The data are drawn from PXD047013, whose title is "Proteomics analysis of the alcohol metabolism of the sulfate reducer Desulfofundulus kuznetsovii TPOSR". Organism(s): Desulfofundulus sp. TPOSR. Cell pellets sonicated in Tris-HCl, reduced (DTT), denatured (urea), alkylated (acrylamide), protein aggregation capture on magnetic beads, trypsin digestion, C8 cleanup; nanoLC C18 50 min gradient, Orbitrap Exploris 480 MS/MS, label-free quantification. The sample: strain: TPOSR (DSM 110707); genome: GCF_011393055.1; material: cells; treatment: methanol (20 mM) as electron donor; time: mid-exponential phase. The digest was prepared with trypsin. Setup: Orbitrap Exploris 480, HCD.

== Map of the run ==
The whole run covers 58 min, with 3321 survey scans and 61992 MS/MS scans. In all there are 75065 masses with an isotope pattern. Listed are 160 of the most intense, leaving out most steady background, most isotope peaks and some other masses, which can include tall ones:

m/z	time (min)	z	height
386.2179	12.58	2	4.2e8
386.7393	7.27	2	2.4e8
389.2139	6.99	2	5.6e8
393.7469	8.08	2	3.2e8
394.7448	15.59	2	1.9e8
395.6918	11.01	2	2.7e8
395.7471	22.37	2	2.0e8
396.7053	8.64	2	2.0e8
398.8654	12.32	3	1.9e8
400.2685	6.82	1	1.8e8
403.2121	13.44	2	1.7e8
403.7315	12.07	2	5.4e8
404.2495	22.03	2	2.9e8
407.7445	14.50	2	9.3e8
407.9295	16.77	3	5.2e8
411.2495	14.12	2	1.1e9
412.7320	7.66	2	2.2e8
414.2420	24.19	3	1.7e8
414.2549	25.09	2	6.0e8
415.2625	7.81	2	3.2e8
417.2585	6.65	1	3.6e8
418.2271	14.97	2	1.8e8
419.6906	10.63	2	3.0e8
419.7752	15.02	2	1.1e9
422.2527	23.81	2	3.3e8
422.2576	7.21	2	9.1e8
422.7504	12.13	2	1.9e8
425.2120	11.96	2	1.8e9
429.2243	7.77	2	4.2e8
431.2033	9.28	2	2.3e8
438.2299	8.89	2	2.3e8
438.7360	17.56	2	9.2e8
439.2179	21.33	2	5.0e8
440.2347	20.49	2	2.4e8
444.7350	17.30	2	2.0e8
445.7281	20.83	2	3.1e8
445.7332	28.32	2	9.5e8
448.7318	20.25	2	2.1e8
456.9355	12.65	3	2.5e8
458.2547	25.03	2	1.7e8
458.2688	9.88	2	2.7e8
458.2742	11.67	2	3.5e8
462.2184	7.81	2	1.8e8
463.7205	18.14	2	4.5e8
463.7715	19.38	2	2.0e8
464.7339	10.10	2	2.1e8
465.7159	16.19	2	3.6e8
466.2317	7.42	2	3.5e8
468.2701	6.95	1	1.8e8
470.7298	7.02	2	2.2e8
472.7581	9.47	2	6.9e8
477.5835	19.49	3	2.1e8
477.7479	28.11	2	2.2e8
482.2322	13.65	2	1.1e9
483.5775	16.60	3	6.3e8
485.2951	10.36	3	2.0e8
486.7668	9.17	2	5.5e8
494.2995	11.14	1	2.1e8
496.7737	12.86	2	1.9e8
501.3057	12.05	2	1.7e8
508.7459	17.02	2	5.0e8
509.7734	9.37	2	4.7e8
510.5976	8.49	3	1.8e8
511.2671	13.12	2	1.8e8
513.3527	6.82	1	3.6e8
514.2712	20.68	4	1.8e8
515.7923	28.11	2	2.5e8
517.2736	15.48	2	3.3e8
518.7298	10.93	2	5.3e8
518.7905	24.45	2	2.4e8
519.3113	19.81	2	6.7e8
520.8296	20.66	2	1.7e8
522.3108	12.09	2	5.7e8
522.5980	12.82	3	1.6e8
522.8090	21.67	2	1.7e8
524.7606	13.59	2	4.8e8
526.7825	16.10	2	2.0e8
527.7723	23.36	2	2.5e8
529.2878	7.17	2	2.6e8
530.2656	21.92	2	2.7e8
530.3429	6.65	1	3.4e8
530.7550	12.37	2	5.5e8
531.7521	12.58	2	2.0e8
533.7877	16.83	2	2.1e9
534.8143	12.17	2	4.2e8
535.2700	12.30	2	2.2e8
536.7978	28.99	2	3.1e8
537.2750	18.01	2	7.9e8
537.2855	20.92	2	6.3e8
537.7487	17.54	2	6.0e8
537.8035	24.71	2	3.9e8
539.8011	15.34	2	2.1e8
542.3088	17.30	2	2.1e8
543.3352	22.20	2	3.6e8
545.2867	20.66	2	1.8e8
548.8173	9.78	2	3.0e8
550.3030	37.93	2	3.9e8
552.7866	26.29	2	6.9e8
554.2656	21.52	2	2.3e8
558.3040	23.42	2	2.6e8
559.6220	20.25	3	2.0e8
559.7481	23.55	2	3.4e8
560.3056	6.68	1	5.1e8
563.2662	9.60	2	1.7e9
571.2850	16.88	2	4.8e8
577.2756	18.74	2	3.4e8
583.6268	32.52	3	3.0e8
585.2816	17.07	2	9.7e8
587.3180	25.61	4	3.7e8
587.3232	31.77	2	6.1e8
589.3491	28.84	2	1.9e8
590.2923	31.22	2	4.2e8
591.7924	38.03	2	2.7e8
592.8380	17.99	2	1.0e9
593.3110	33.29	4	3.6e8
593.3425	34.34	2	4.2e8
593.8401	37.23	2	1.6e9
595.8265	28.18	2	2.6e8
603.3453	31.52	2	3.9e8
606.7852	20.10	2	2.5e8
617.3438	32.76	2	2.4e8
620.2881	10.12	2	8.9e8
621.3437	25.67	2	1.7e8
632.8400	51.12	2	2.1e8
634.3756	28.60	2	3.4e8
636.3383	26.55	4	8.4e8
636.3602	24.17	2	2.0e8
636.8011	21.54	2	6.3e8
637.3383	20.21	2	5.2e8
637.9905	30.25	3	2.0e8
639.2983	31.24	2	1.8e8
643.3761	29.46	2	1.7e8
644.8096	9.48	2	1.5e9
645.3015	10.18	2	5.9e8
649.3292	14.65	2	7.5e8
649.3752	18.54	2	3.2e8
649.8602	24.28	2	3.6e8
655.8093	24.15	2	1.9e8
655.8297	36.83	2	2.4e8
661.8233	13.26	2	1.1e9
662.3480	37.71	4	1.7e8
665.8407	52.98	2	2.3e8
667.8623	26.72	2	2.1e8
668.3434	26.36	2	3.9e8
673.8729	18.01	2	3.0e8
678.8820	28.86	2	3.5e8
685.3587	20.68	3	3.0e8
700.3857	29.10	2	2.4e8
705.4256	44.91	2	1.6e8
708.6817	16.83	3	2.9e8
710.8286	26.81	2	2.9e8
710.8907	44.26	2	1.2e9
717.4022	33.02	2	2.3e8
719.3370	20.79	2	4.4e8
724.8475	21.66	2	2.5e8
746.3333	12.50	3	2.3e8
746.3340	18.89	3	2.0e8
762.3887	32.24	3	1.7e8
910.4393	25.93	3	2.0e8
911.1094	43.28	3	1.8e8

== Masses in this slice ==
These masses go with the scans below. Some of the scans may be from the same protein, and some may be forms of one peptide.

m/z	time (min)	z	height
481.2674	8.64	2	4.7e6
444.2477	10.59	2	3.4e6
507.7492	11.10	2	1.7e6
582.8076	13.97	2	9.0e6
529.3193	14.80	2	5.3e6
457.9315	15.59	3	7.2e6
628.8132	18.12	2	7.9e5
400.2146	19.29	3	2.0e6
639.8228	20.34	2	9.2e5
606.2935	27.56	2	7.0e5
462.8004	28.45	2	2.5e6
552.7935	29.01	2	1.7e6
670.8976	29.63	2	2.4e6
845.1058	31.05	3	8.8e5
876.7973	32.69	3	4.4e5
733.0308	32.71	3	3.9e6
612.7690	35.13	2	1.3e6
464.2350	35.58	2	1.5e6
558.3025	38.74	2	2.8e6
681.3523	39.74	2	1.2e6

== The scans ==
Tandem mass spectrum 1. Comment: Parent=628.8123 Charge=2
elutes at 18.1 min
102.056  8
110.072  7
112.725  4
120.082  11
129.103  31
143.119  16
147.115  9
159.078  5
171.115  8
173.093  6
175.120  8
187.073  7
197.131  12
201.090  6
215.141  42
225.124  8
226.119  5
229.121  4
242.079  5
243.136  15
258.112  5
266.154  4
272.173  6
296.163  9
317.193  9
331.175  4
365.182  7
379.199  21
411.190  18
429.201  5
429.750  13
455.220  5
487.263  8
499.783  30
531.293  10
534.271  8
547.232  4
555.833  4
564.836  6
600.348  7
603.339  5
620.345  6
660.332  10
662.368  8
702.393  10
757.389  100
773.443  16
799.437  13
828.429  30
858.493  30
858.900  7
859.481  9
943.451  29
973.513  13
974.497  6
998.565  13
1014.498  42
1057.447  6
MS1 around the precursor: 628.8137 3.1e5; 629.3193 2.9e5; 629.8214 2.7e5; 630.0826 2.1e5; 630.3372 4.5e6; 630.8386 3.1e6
Likeliest peptide: ELADAPEVDAAR (confidence 99%)
Matched peaks: a1 = 102.056, int(AD-CO) = 159.078, y1 = 175.120, int(AD) = 187.073, a2 = 215.141, b2-H2O = 225.124, int(EV) = 229.121, b2 = 243.136, int(ADA) = 258.112, b3-H2O = 296.163, y3 = 317.193, y7++ = 379.199, b4-H2O = 411.190, b4 = 429.201, y5 = 531.293, y6 = 660.332, y7 = 757.389, y8 = 828.429, y9 = 943.451, y10 = 1014.498

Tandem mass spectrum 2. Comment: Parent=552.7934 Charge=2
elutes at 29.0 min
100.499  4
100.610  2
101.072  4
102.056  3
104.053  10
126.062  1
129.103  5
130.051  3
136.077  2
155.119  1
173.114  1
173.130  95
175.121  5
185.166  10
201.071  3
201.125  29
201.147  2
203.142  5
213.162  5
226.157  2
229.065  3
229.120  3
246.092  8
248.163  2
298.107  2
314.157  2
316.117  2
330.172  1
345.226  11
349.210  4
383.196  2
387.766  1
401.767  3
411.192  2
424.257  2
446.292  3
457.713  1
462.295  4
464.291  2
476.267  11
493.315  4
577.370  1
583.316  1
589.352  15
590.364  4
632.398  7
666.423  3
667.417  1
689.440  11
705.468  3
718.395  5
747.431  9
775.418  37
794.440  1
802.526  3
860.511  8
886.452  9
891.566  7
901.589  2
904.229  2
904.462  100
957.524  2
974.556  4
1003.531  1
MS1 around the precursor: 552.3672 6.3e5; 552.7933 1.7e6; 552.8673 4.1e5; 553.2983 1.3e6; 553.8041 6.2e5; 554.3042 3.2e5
Likeliest peptide: TVEGEIMGLR (confidence 99%)
Matched peaks: E immonium = 102.056, M immonium = 104.053, a2 = 173.130, y1 = 175.121, b2 = 201.125, int(VE) = 229.120, int(EGE-H2O) = 298.107, int(EGE) = 316.117, y3 = 345.226, y4 = 476.267, y5 = 589.352, y6 = 718.395, y7 = 775.418, y8-H2O = 886.452, y8 = 904.462, y9 = 1003.531

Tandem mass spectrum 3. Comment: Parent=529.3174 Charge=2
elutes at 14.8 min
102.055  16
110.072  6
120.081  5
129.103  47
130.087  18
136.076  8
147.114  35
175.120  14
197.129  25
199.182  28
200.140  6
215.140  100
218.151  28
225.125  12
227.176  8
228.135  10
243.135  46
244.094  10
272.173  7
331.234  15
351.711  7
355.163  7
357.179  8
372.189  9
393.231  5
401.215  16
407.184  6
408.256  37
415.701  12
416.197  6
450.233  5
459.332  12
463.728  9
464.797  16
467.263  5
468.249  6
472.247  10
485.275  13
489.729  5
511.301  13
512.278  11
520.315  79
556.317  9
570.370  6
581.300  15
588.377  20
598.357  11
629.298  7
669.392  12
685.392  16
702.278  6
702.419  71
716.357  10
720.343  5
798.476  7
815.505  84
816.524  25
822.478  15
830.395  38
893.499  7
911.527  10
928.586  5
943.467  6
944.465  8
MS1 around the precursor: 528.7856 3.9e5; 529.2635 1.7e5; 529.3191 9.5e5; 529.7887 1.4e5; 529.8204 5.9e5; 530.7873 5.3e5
Likeliest peptide: ELLNEKIAK (confidence 99%)
Matched peaks: a1 = 102.055, y1-H2O = 129.103, y1-NH3 = 130.087, y1 = 147.114, int(LL-CO) = 199.182, y2-H2O = 200.140, a2 = 215.140, y2 = 218.151, b2-H2O = 225.125, int(LL) = 227.176, int(LN) = 228.135, b2 = 243.135, int(NE) = 244.094, y3 = 331.234, y6++ = 351.711, int(LNE) = 357.179, int(NEK) = 372.189, y7++ = 408.256, y4 = 459.332, y8++ = 464.797, int(LNEK) = 485.275, precursor-H2O++ = 520.315, y5-H2O = 570.370, b5-H2O = 581.300, y5 = 588.377, y6-NH3 = 685.392, y6 = 702.419, y7-NH3 = 798.476, y7 = 815.505, b7-H2O = 822.478, b8 = 911.527, y8 = 928.586

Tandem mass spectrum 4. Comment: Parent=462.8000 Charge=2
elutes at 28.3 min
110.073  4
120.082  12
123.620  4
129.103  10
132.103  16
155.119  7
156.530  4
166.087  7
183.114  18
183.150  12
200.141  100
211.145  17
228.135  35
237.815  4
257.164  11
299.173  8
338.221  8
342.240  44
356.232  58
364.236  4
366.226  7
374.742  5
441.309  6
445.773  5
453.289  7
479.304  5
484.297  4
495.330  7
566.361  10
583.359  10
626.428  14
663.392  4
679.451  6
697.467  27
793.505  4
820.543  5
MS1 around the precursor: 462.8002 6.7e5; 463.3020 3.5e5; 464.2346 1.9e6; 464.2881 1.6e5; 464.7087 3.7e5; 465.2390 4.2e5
Likeliest peptide: NLAGKVPIL (confidence 98%)
Matched peaks: y1 = 132.103, int(PI-CO) = 183.150, a2 = 200.141, int(PI) = 211.145, b2 = 228.135, int(AGK) = 257.164, b3 = 299.173, y3 = 342.240, int(AGKV) = 356.232, y4 = 441.309, b5 = 484.297, b6 = 583.359, y6 = 626.428, b7-NH3 = 663.392, y7 = 697.467, b8 = 793.505

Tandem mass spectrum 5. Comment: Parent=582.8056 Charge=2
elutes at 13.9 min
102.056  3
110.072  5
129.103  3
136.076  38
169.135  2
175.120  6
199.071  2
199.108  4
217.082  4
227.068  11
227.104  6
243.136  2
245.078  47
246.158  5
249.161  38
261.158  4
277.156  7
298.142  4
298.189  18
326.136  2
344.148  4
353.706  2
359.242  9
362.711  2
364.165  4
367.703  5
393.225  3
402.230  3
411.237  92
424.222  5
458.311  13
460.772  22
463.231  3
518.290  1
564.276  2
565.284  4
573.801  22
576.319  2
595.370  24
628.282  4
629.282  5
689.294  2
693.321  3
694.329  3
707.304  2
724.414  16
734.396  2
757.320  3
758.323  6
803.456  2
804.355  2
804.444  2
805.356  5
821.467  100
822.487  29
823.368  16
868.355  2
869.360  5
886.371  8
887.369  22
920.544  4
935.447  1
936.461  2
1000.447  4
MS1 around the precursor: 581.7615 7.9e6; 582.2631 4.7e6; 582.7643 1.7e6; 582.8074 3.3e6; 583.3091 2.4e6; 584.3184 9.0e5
Likeliest peptide: EDVPEHVIAR (confidence 99%)
Matched peaks: a1 = 102.056, H immonium = 110.072, y1 = 175.120, int(PE-CO) = 199.108, a2 = 217.082, b2-H2O = 227.068, int(PE) = 227.104, b2 = 245.078, y2 = 246.158, y5++ = 298.189, b3-H2O = 326.136, b3 = 344.148, y6-H2O++ = 353.706, y3 = 359.242, y6++ = 362.711, int(PEH) = 364.165, y7-H2O++ = 402.230, y7++ = 411.237, y4 = 458.311, y8++ = 460.772, int(VPEH) = 463.231, y9++ = 518.290, precursor-H2O++ = 573.801, int(PEHVI) = 576.319, y5 = 595.370, b6-H2O = 689.294, b6 = 707.304, y6 = 724.414, y7-H2O = 803.456, y7-NH3 = 804.444, y7 = 821.467, y8 = 920.544
Likely interfering peptide: YIEEGM[+15.9949]YGGK (2+), giving y3 = 261.158, b2 = 277.156, y4 = 424.222, y6 = 628.282, y7 = 757.320, y8 = 886.371

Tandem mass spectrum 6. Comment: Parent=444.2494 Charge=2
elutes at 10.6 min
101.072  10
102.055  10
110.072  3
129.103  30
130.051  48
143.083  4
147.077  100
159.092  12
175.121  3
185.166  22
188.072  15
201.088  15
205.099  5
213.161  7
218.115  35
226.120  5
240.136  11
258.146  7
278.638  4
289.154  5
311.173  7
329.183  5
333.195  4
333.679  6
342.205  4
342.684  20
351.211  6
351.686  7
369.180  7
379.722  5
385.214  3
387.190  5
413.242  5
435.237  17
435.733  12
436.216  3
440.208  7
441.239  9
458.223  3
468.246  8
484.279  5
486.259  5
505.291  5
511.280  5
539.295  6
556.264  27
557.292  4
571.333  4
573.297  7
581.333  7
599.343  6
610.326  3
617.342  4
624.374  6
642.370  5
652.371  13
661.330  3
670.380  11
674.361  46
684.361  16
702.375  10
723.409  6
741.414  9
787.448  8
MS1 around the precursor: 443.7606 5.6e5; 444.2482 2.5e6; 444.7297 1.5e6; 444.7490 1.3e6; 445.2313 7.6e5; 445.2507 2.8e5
Likeliest peptide: EKEVLAAQ (confidence 99%)
Matched peaks: Q immonium = 101.072, a1 = 102.055, y1-NH3 = 130.051, int(AA) = 143.083, y1 = 147.077, int(VL-CO) = 185.166, y2-NH3 = 201.088, int(VL) = 213.161, y2 = 218.115, b2-H2O = 240.136, b2 = 258.146, y3 = 289.154, int(EVL) = 342.205, b3-H2O = 369.180, y7++ = 379.722, y4-NH3 = 385.214, b3 = 387.190, int(EVLA) = 413.242, precursor-H2O++ = 435.237, precursor-NH3++ = 435.733, b4-H2O = 468.246, y5-NH3 = 484.279, b4 = 486.259, b5-H2O = 581.333, b5 = 599.343, b6-H2O = 652.371, b6 = 670.380, b7-H2O = 723.409, b7 = 741.414

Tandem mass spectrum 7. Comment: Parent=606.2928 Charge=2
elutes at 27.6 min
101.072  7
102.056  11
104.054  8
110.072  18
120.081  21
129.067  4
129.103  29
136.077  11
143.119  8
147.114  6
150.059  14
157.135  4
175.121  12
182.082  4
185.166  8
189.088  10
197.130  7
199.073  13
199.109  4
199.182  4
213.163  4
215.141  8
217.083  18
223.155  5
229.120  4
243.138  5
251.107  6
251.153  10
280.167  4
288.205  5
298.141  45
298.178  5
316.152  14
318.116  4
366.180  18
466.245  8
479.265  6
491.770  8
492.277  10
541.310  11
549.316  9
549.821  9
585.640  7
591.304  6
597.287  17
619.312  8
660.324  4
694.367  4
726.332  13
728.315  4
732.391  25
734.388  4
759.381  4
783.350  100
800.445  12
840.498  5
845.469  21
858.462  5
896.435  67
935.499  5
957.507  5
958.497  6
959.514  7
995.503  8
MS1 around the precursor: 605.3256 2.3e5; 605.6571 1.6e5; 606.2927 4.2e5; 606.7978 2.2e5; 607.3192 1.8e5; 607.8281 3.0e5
Likeliest peptide: DTVLGEMYQR (confidence 99%)
Matched peaks: Q immonium = 101.072, E immonium = 102.056, M immonium = 104.054, Y immonium = 136.077, y1 = 175.121, int(VL-CO) = 185.166, a2 = 189.088, b2-H2O = 199.073, int(VL) = 213.163, b2 = 217.083, b3-H2O = 298.141, b3 = 316.152, int(GEM) = 318.116, y3 = 466.245, y4 = 597.287, y5 = 726.332, y6 = 783.350, y7 = 896.435, y8 = 995.503
Likely interfering peptide: DLHIISDELR (2+), giving b2 = 229.120, y2 = 288.205, b3 = 366.180, b4 = 479.265, y5 = 619.312, y6 = 732.391

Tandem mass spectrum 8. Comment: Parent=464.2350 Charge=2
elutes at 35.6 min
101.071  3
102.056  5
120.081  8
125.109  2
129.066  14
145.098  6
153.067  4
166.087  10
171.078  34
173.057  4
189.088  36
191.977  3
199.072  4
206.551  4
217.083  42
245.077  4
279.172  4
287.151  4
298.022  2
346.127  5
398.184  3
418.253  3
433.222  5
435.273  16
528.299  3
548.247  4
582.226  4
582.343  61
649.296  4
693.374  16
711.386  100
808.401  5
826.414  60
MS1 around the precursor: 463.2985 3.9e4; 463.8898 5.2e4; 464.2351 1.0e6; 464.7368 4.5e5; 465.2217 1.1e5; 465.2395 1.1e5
Likeliest peptide: TDEFRLF (confidence 99%)
Matched peaks: E immonium = 102.056, F immonium = 120.081, y1 = 166.087, a2 = 189.088, b2-H2O = 199.072, b2 = 217.083, int(DE) = 245.077, y2 = 279.172, b3 = 346.127, int(EFR) = 433.222, y3 = 435.273, int(DEFR) = 548.247, y4 = 582.343, b5 = 649.296, y5-H2O = 693.374, y5 = 711.386, y6-H2O = 808.401, y6 = 826.414

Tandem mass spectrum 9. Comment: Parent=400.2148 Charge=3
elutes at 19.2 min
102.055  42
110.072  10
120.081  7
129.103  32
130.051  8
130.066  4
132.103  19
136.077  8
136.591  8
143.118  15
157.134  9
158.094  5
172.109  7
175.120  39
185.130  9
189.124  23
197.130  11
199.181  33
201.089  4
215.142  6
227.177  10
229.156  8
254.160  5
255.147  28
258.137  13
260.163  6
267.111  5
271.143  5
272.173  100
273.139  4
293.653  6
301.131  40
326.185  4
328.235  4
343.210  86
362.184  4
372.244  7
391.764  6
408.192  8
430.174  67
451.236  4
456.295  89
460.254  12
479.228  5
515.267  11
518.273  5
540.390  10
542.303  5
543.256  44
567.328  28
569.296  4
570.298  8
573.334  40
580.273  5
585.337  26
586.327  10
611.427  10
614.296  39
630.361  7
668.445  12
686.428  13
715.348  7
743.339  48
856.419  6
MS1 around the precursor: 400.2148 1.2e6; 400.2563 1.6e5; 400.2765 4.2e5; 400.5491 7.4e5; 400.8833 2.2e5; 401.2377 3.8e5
Likeliest peptide: YHELAELAPR (confidence 99%)
Matched peaks: E immonium = 102.055, H immonium = 110.072, Y immonium = 136.077, y2++ = 136.591, int(LA-CO) = 157.134, y1-NH3 = 158.094, y3++ = 172.109, y1 = 175.120, int(LA) = 185.130, int(AE) = 201.089, y2-H2O = 254.160, y2-NH3 = 255.147, int(HE) = 267.111, y2 = 272.173, a2 = 273.139, b2 = 301.131, y3-NH3 = 326.185, y3 = 343.210, b3 = 430.174, y4 = 456.295, a4 = 515.267, b4 = 543.256, y5-H2O = 567.328, y5 = 585.337, b5 = 614.296, a6 = 715.348, b6 = 743.339, b7 = 856.419

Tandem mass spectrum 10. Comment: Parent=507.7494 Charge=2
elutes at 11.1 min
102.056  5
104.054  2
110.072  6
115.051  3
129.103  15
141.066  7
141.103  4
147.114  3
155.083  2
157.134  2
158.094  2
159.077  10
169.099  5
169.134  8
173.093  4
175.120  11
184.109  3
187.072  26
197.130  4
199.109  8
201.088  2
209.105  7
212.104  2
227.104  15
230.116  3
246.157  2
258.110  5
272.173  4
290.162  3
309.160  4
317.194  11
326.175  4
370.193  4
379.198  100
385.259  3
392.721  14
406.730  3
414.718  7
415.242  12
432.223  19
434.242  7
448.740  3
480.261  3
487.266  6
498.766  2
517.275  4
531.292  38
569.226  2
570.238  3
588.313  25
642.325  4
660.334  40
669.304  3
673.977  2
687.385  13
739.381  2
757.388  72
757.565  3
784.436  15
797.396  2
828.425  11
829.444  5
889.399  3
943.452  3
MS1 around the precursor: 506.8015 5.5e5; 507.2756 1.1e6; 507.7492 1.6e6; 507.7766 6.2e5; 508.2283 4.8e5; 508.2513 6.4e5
Compared with scan 1, this peptide measures about 242.13 Da lighter. Shared peaks include that scan's y1, y3, y5, y6, y7, y7++, y8 and y9. Moved by the same mass: that scan's b4 to 187.072 (b2 here).
Likeliest peptide: ADAPEVDAAR (confidence 99%)
Matched peaks: E immonium = 102.056, int(AP-CO) = 141.103, y1-NH3 = 158.094, a2 = 159.077, int(AP) = 169.099, y1 = 175.120, b2 = 187.072, int(PE-CO) = 199.109, int(PE) = 227.104, a3 = 230.116, y2 = 246.157, b3 = 258.110, y3 = 317.194, int(PEV) = 326.175, y7-H2O++ = 370.193, y7++ = 379.198, y8++ = 414.718, y4 = 432.223, y5 = 531.292, y6-H2O = 642.325, y6 = 660.334, y7-H2O = 739.381, y7 = 757.388, y8 = 828.425, y9 = 943.452

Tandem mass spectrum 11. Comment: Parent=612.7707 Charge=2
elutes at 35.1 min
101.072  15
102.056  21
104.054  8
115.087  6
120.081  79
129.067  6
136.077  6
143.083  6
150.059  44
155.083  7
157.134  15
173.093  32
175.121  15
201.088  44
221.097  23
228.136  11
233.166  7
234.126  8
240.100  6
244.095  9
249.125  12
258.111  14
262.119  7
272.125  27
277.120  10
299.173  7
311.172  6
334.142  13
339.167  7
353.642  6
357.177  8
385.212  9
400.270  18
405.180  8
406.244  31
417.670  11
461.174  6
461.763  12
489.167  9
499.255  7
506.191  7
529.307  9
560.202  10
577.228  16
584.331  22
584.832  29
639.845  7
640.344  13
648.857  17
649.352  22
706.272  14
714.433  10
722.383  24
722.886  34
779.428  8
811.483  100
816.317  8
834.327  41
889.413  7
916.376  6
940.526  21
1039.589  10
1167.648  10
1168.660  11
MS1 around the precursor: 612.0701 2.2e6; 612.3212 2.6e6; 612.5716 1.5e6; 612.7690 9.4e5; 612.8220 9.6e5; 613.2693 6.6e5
Likeliest peptide: QDDFAEQVAAM (confidence 99%)
Matched peaks: a1 = 101.072, E immonium = 102.056, M immonium = 104.054, F immonium = 120.081, y1 = 150.059, y2 = 221.097, b2 = 244.095, int(QVA) = 299.173, int(DFA) = 334.142, int(EQV-H2O) = 339.167, int(EQV) = 357.177, b4-NH3 = 489.167, b4 = 506.191, b5-NH3 = 560.202, b5 = 577.228, b6 = 706.272, b7-H2O = 816.317, b7 = 834.327, b8-NH3 = 916.376

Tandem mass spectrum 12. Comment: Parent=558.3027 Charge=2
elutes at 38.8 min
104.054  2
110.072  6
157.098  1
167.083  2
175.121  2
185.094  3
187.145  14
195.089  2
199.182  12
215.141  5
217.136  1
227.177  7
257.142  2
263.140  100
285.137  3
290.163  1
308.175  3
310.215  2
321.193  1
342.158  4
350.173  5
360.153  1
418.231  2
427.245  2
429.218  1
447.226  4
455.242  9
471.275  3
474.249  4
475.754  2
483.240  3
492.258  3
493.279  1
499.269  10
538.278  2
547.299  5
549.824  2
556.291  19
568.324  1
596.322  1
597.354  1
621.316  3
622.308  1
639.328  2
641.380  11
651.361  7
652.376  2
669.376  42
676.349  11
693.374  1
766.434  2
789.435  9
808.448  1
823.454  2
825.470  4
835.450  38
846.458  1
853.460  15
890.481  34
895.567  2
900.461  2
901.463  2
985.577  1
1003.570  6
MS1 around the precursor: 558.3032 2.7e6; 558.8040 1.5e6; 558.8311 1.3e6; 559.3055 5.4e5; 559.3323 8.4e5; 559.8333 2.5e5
Likeliest peptide: TIFHGLPSPF (confidence 99%)
Matched peaks: H immonium = 110.072, int(PS-CO) = 157.098, int(PS-H2O) = 167.083, int(PS) = 185.094, a2 = 187.145, int(HG) = 195.089, b2 = 215.141, int(FH-CO) = 257.142, y2 = 263.140, int(FH) = 285.137, int(HGL) = 308.175, int(FHG) = 342.158, y3 = 350.173, b8-H2O++ = 418.231, y4-H2O = 429.218, y4 = 447.226, int(IFHG) = 455.242, a4 = 471.275, b4 = 499.269, b5-H2O = 538.278, b5 = 556.291, a6 = 641.380, b6-H2O = 651.361, b6 = 669.376, b7 = 766.434, a8 = 825.470, b8-H2O = 835.450, b8 = 853.460, y8 = 901.463

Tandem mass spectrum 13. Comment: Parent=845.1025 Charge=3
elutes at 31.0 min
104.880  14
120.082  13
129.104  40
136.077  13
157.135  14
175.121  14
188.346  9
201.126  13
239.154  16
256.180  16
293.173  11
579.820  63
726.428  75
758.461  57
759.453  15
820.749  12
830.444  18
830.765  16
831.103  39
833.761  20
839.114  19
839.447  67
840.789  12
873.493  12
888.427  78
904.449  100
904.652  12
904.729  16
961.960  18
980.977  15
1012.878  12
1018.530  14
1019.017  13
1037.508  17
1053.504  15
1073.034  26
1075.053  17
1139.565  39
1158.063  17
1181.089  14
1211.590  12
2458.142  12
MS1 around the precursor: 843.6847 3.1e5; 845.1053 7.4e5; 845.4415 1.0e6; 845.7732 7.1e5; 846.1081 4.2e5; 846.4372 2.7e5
Likeliest peptide: VRELIDMGAQFDREN[+0.9840]GQLALTR (confidence 99%)
Matched peaks: F immonium = 120.082, y1 = 175.121, b2-NH3 = 239.154, b2 = 256.180, y10++ = 579.820, b6 = 726.428, y7 = 758.461, precursor-H2O+++ = 839.114, b7-H2O = 839.447, y8 = 873.493, b15++ = 888.427, y16++ = 904.449, y17++ = 961.960, b17++ = 980.977, b18++ = 1037.508, b19++ = 1073.034, y19++ = 1075.053, y20++ = 1139.565

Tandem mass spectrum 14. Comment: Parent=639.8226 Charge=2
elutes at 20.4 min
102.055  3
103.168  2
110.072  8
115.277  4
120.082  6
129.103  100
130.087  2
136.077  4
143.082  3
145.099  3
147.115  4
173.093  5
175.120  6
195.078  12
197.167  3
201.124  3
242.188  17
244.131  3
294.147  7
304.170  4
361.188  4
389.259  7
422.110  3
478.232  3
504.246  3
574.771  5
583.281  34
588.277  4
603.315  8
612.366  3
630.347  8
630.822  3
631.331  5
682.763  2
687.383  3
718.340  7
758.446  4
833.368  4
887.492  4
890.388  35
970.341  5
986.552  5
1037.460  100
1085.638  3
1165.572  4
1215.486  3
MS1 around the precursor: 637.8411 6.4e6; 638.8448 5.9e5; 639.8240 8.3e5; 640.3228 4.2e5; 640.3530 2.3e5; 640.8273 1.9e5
Likeliest peptide: IKFGDDEIGER (confidence 99%)
Matched peaks: E immonium = 102.055, F immonium = 120.082, y1 = 175.120, b2 = 242.188, y3 = 361.188, b3 = 389.259, y10-NH3++ = 574.771, y10++ = 583.281, y5 = 603.315, precursor-H2O++ = 630.822, y6 = 718.340, y7 = 833.368, y8 = 890.388, y9 = 1037.460, y10 = 1165.572

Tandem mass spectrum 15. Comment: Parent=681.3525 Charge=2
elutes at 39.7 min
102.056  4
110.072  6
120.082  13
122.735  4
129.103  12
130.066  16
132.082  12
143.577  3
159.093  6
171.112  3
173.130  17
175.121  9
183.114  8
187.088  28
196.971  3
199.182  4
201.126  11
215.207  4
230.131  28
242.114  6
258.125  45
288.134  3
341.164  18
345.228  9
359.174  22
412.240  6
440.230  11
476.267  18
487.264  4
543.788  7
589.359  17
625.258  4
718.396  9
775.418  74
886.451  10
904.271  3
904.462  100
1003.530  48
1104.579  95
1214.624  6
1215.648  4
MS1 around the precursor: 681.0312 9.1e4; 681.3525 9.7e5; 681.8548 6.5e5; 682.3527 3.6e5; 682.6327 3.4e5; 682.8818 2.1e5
Compared with scan 2, this peptide measures about 257.12 Da heavier. The peaks in common include scan 2's y1, y3, y4, y5, y6, y7, y8 and y9.
Likeliest peptide: AWTVEGEIMGLR (confidence 99%)
Matched peaks: E immonium = 102.056, W immonium = 159.093, int(TV-CO) = 173.130, y1 = 175.121, int(TV-H2O) = 183.114, int(TV) = 201.126, a2 = 230.131, b2 = 258.125, int(WT) = 288.134, b3-H2O = 341.164, y3 = 345.228, b3 = 359.174, b4-H2O = 440.230, y4 = 476.267, y10-H2O++ = 543.788, y5 = 589.359, y6 = 718.396, y7 = 775.418, y8-H2O = 886.451, y8 = 904.462, y9 = 1003.530, y10 = 1104.579

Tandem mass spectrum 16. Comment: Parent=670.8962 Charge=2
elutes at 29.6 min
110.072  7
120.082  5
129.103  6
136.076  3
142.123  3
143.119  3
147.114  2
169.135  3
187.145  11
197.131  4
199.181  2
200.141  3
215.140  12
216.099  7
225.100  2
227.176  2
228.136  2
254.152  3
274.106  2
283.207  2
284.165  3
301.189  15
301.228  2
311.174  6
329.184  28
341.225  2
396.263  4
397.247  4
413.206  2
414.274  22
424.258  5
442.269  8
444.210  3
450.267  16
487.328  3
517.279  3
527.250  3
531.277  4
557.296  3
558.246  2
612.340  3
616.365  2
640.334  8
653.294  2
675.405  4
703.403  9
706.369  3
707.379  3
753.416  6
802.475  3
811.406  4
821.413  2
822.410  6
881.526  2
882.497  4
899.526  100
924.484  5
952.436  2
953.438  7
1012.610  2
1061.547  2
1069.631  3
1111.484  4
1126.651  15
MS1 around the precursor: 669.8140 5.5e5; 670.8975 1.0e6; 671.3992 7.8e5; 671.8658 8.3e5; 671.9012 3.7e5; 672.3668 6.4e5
Likeliest peptide: LTGGIPVSENLLK (confidence 99%)
Matched peaks: y1-H2O = 129.103, y1 = 147.114, a2 = 187.145, b2-H2O = 197.131, int(LL-CO) = 199.181, int(NL-CO) = 200.141, b2 = 215.140, int(TGG) = 216.099, int(LL) = 227.176, int(NL) = 228.136, b3-H2O = 254.152, int(PVS) = 284.165, a4 = 301.189, b4-H2O = 311.174, b4 = 329.184, int(IPVS) = 397.247, int(PVSE) = 413.206, a5 = 414.274, b5-H2O = 424.258, b5 = 442.269, int(SENL) = 444.210, y8++ = 450.267, y4 = 487.328, int(PVSEN) = 527.250, y5 = 616.365, int(PVSENL) = 640.334, y6 = 703.403, y7 = 802.475, y8-NH3 = 882.497, y8 = 899.526, y9 = 1012.610, y10 = 1069.631, y11 = 1126.651

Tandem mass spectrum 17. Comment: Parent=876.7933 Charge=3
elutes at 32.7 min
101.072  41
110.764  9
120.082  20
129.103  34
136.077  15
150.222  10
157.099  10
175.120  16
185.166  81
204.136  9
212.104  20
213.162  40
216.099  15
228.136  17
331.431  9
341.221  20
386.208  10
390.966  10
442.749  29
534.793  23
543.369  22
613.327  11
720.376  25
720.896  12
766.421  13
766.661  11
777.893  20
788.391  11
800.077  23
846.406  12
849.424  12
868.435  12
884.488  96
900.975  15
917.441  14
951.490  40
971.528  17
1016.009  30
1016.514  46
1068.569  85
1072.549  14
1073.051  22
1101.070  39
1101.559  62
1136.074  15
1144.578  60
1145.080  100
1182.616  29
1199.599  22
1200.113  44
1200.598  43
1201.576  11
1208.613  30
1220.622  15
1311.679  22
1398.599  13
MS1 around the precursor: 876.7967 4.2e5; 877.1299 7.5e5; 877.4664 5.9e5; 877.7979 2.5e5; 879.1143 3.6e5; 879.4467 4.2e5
Likeliest peptide: IVQSGLETFVDKENPSPEDIALAR (confidence 99%)
Matched peaks: Q immonium = 101.072, F immonium = 120.082, y1 = 175.120, a2 = 185.166, int(NP) = 212.104, b2 = 213.162, int(QS) = 216.099, int(VQ) = 228.136, b3 = 341.221, int(QSGL) = 386.208, y8++ = 442.749, y10++ = 534.793, y5 = 543.369, y13++ = 720.376, y14++ = 777.893, y8 = 884.488, y16++ = 900.975, y17++ = 951.490, y9 = 971.528, y18++ = 1016.009, y18++ iso1 = 1016.514, y10 = 1068.569, y19++ = 1072.549, y19++ iso1 = 1073.051, y20++ = 1101.070, y21-NH3++ = 1136.074, y21++ = 1144.578, y21++ iso1 = 1145.080, y11 = 1182.616, y22-H2O++ = 1199.599, y22-NH3++ = 1200.113, y22++ = 1208.613, y12 = 1311.679

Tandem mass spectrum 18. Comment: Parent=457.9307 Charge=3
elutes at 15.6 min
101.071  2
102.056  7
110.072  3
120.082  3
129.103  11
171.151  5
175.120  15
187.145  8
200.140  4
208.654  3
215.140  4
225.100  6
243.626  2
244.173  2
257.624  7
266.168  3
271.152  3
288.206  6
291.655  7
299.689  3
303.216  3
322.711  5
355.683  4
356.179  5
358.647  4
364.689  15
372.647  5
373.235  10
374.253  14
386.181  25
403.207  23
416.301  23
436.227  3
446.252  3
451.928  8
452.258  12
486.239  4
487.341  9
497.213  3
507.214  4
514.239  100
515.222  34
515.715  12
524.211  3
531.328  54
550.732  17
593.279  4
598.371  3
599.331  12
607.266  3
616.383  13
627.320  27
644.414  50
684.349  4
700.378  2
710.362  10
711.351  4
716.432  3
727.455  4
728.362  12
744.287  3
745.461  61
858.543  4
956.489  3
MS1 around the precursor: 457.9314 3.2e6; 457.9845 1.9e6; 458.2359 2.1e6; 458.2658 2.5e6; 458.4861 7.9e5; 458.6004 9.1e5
Likeliest peptide: RNDQITLDKIR (confidence 99%)
Matched peaks: Q immonium = 101.071, y1 = 175.120, int(IT-CO) = 187.145, y3-NH3++ = 200.140, y3++ = 208.654, int(IT) = 215.140, b4++ = 257.624, y4++ = 266.168, b2 = 271.152, y2 = 288.206, y5++ = 322.711, b6-H2O++ = 355.683, b6-NH3++ = 356.179, b6++ = 364.689, y6++ = 373.235, b3 = 386.181, y3 = 416.301, precursor-H2O+++ = 451.928, precursor-NH3+++ = 452.258, b4-NH3 = 497.213, b4 = 514.239, y4 = 531.328, b10++ = 599.331, b5 = 627.320, y5 = 644.414, a6 = 700.378, b6-H2O = 710.362, b6-NH3 = 711.351, y6-H2O = 727.455, b6 = 728.362, y6 = 745.461, y7 = 858.543, b8 = 956.489

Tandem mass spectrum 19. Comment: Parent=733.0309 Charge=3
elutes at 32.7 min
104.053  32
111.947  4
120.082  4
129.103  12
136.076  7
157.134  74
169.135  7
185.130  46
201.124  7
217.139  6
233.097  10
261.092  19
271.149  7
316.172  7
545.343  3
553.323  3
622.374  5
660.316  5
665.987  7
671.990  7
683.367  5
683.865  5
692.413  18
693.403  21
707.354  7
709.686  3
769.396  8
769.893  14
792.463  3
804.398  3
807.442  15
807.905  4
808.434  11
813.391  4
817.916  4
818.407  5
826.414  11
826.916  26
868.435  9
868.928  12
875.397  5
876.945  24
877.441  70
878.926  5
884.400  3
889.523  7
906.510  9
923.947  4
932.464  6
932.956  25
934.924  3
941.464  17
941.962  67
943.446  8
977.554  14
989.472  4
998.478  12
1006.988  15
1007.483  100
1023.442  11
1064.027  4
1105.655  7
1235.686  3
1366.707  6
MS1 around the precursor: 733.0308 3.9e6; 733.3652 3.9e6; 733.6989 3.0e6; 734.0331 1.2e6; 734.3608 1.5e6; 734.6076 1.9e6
Likeliest peptide: ALMETNGDMEKAVDFLREK (confidence 99%)
Matched peaks: M immonium = 104.053, F immonium = 120.082, y1-H2O = 129.103, a2 = 157.134, b2 = 185.130, int(ME-CO) = 233.097, int(ME) = 261.092, b3 = 316.172, y4 = 545.343, y9++ = 553.323, b6 = 660.316, y11++ = 683.367, y11++ iso1 = 683.865, y5 = 692.413, y13++ = 769.396, y13++ iso1 = 769.893, y6 = 807.442, y14++ = 826.414, y15-NH3++ = 868.435, y15++ = 876.945, y7 = 906.510, y16-H2O++ = 932.464, y16-NH3++ = 932.956, y16++ = 941.464, y8 = 977.554, y17-NH3++ = 998.478, y17++ = 1006.988, y9 = 1105.655

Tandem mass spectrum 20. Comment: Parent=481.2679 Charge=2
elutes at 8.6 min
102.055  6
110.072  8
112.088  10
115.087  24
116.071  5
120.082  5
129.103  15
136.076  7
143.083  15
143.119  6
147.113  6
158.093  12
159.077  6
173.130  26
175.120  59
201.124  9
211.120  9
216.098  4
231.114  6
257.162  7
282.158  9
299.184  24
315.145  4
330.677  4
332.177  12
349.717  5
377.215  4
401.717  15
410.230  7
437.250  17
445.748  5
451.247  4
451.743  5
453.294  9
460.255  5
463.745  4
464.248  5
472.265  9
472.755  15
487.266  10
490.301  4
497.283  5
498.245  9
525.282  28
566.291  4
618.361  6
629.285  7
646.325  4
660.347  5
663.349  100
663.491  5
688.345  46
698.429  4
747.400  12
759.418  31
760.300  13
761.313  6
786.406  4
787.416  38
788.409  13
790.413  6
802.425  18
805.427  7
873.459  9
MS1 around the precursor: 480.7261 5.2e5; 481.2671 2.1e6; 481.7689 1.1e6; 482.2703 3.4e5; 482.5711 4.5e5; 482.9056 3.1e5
Likeliest peptide: AARPEYVR (confidence 99%)
Matched peaks: E immonium = 102.055, R-NH3 immonium = 112.088, a2 = 115.087, Y immonium = 136.076, b2 = 143.083, y1-NH3 = 158.093, y1 = 175.120, y2-NH3 = 257.162, b3-NH3 = 282.158, b3 = 299.184, y5++ = 332.177, y6-NH3++ = 401.717, y6++ = 410.230, y3 = 437.250, y7++ = 445.748, precursor-H2O++ = 472.265, precursor-NH3++ = 472.755, a5 = 497.283, b5 = 525.282, y4 = 566.291, y5-NH3 = 646.325, a6 = 660.347, y5 = 663.349, b6 = 688.345, a7 = 759.418, b7 = 787.416, y6-NH3 = 802.425, y7-NH3 = 873.459

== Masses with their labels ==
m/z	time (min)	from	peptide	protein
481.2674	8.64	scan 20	AARPEYVR	tsf
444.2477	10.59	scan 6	EKEVLAAQ	tsf
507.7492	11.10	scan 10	ADAPEVDAAR	L-aspartate oxidase (A0A1M6DZP8)
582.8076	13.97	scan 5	EDVPEHVIAR	tsf
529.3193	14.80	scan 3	ELLNEKIAK	tsf
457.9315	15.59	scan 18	RNDQITLDKIR	Anthranilate synthase, component II (A0A1M6HGC2)
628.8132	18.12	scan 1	ELADAPEVDAAR	L-aspartate oxidase (A0A1M6DZP8)
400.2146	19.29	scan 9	YHELAELAPR	L-aspartate oxidase (A0A1M6DZP8)
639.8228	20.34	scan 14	IKFGDDEIGER	Putative pyruvate formate lyase activating enzyme (A0A1M6IJB3)
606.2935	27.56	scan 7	DTVLGEMYQR	Radical SAM core domain-containing protein (A0A1M6I5S7)
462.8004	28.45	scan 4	NLAGKVPIL	Anthranilate synthase, component II (A0A1M6HGC2)
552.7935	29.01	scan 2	TVEGEIMGLR	Anthranilate synthase, component II (A0A1M6HGC2)
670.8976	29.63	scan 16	LTGGIPVSENLLK	Malate/lactate/ureidoglycolate dehydrogenase, LDH2 family (A0A1M6CWV7)
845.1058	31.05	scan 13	VRELIDMGAQFDREN[+0.9840]GQLALTR	L-aspartate oxidase (A0A1M6DZP8)
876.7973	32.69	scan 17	IVQSGLETFVDKENPSPEDIALAR	Cob(I)alamin adenosyltransferase (A0A1M6CJS3)
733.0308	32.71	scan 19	ALMETNGDMEKAVDFLREK	tsf
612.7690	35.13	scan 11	QDDFAEQVAAM	tsf
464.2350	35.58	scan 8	TDEFRLF	tsf
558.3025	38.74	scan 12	TIFHGLPSPF	Anthranilate synthase, component II (A0A1M6HGC2)
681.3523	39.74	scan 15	AWTVEGEIMGLR	Anthranilate synthase, component II (A0A1M6HGC2)

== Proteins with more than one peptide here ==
- Scans 1, 9, 10 and 13: 4 peptides of L-aspartate oxidase (SAMN02745219_01075, A0A1M6DZP8, Desulfofundulus thermosubterraneus). These scans cover residues 105-126, 281-290 and 423-434 of its 526 residues.
- Scans 2, 4, 12, 15 and 18: 5 peptides of Anthranilate synthase, component II (SAMN02745219_02009, A0A1M6HGC2, Desulfofundulus thermosubterraneus). These scans cover residues 49-59, 87-95, 132-141 and 164-175 of its 213 residues.
- Scans 3, 5, 6, 8, 11, 19 and 20: 7 peptides of Elongation factor Ts (tsf, A0A1M6B2X9, Desulfofundulus thermosubterraneus). These scans cover residues 26-44, 88-94, 104-111, 113-130, 173-181 and 204-214 of its 217 residues.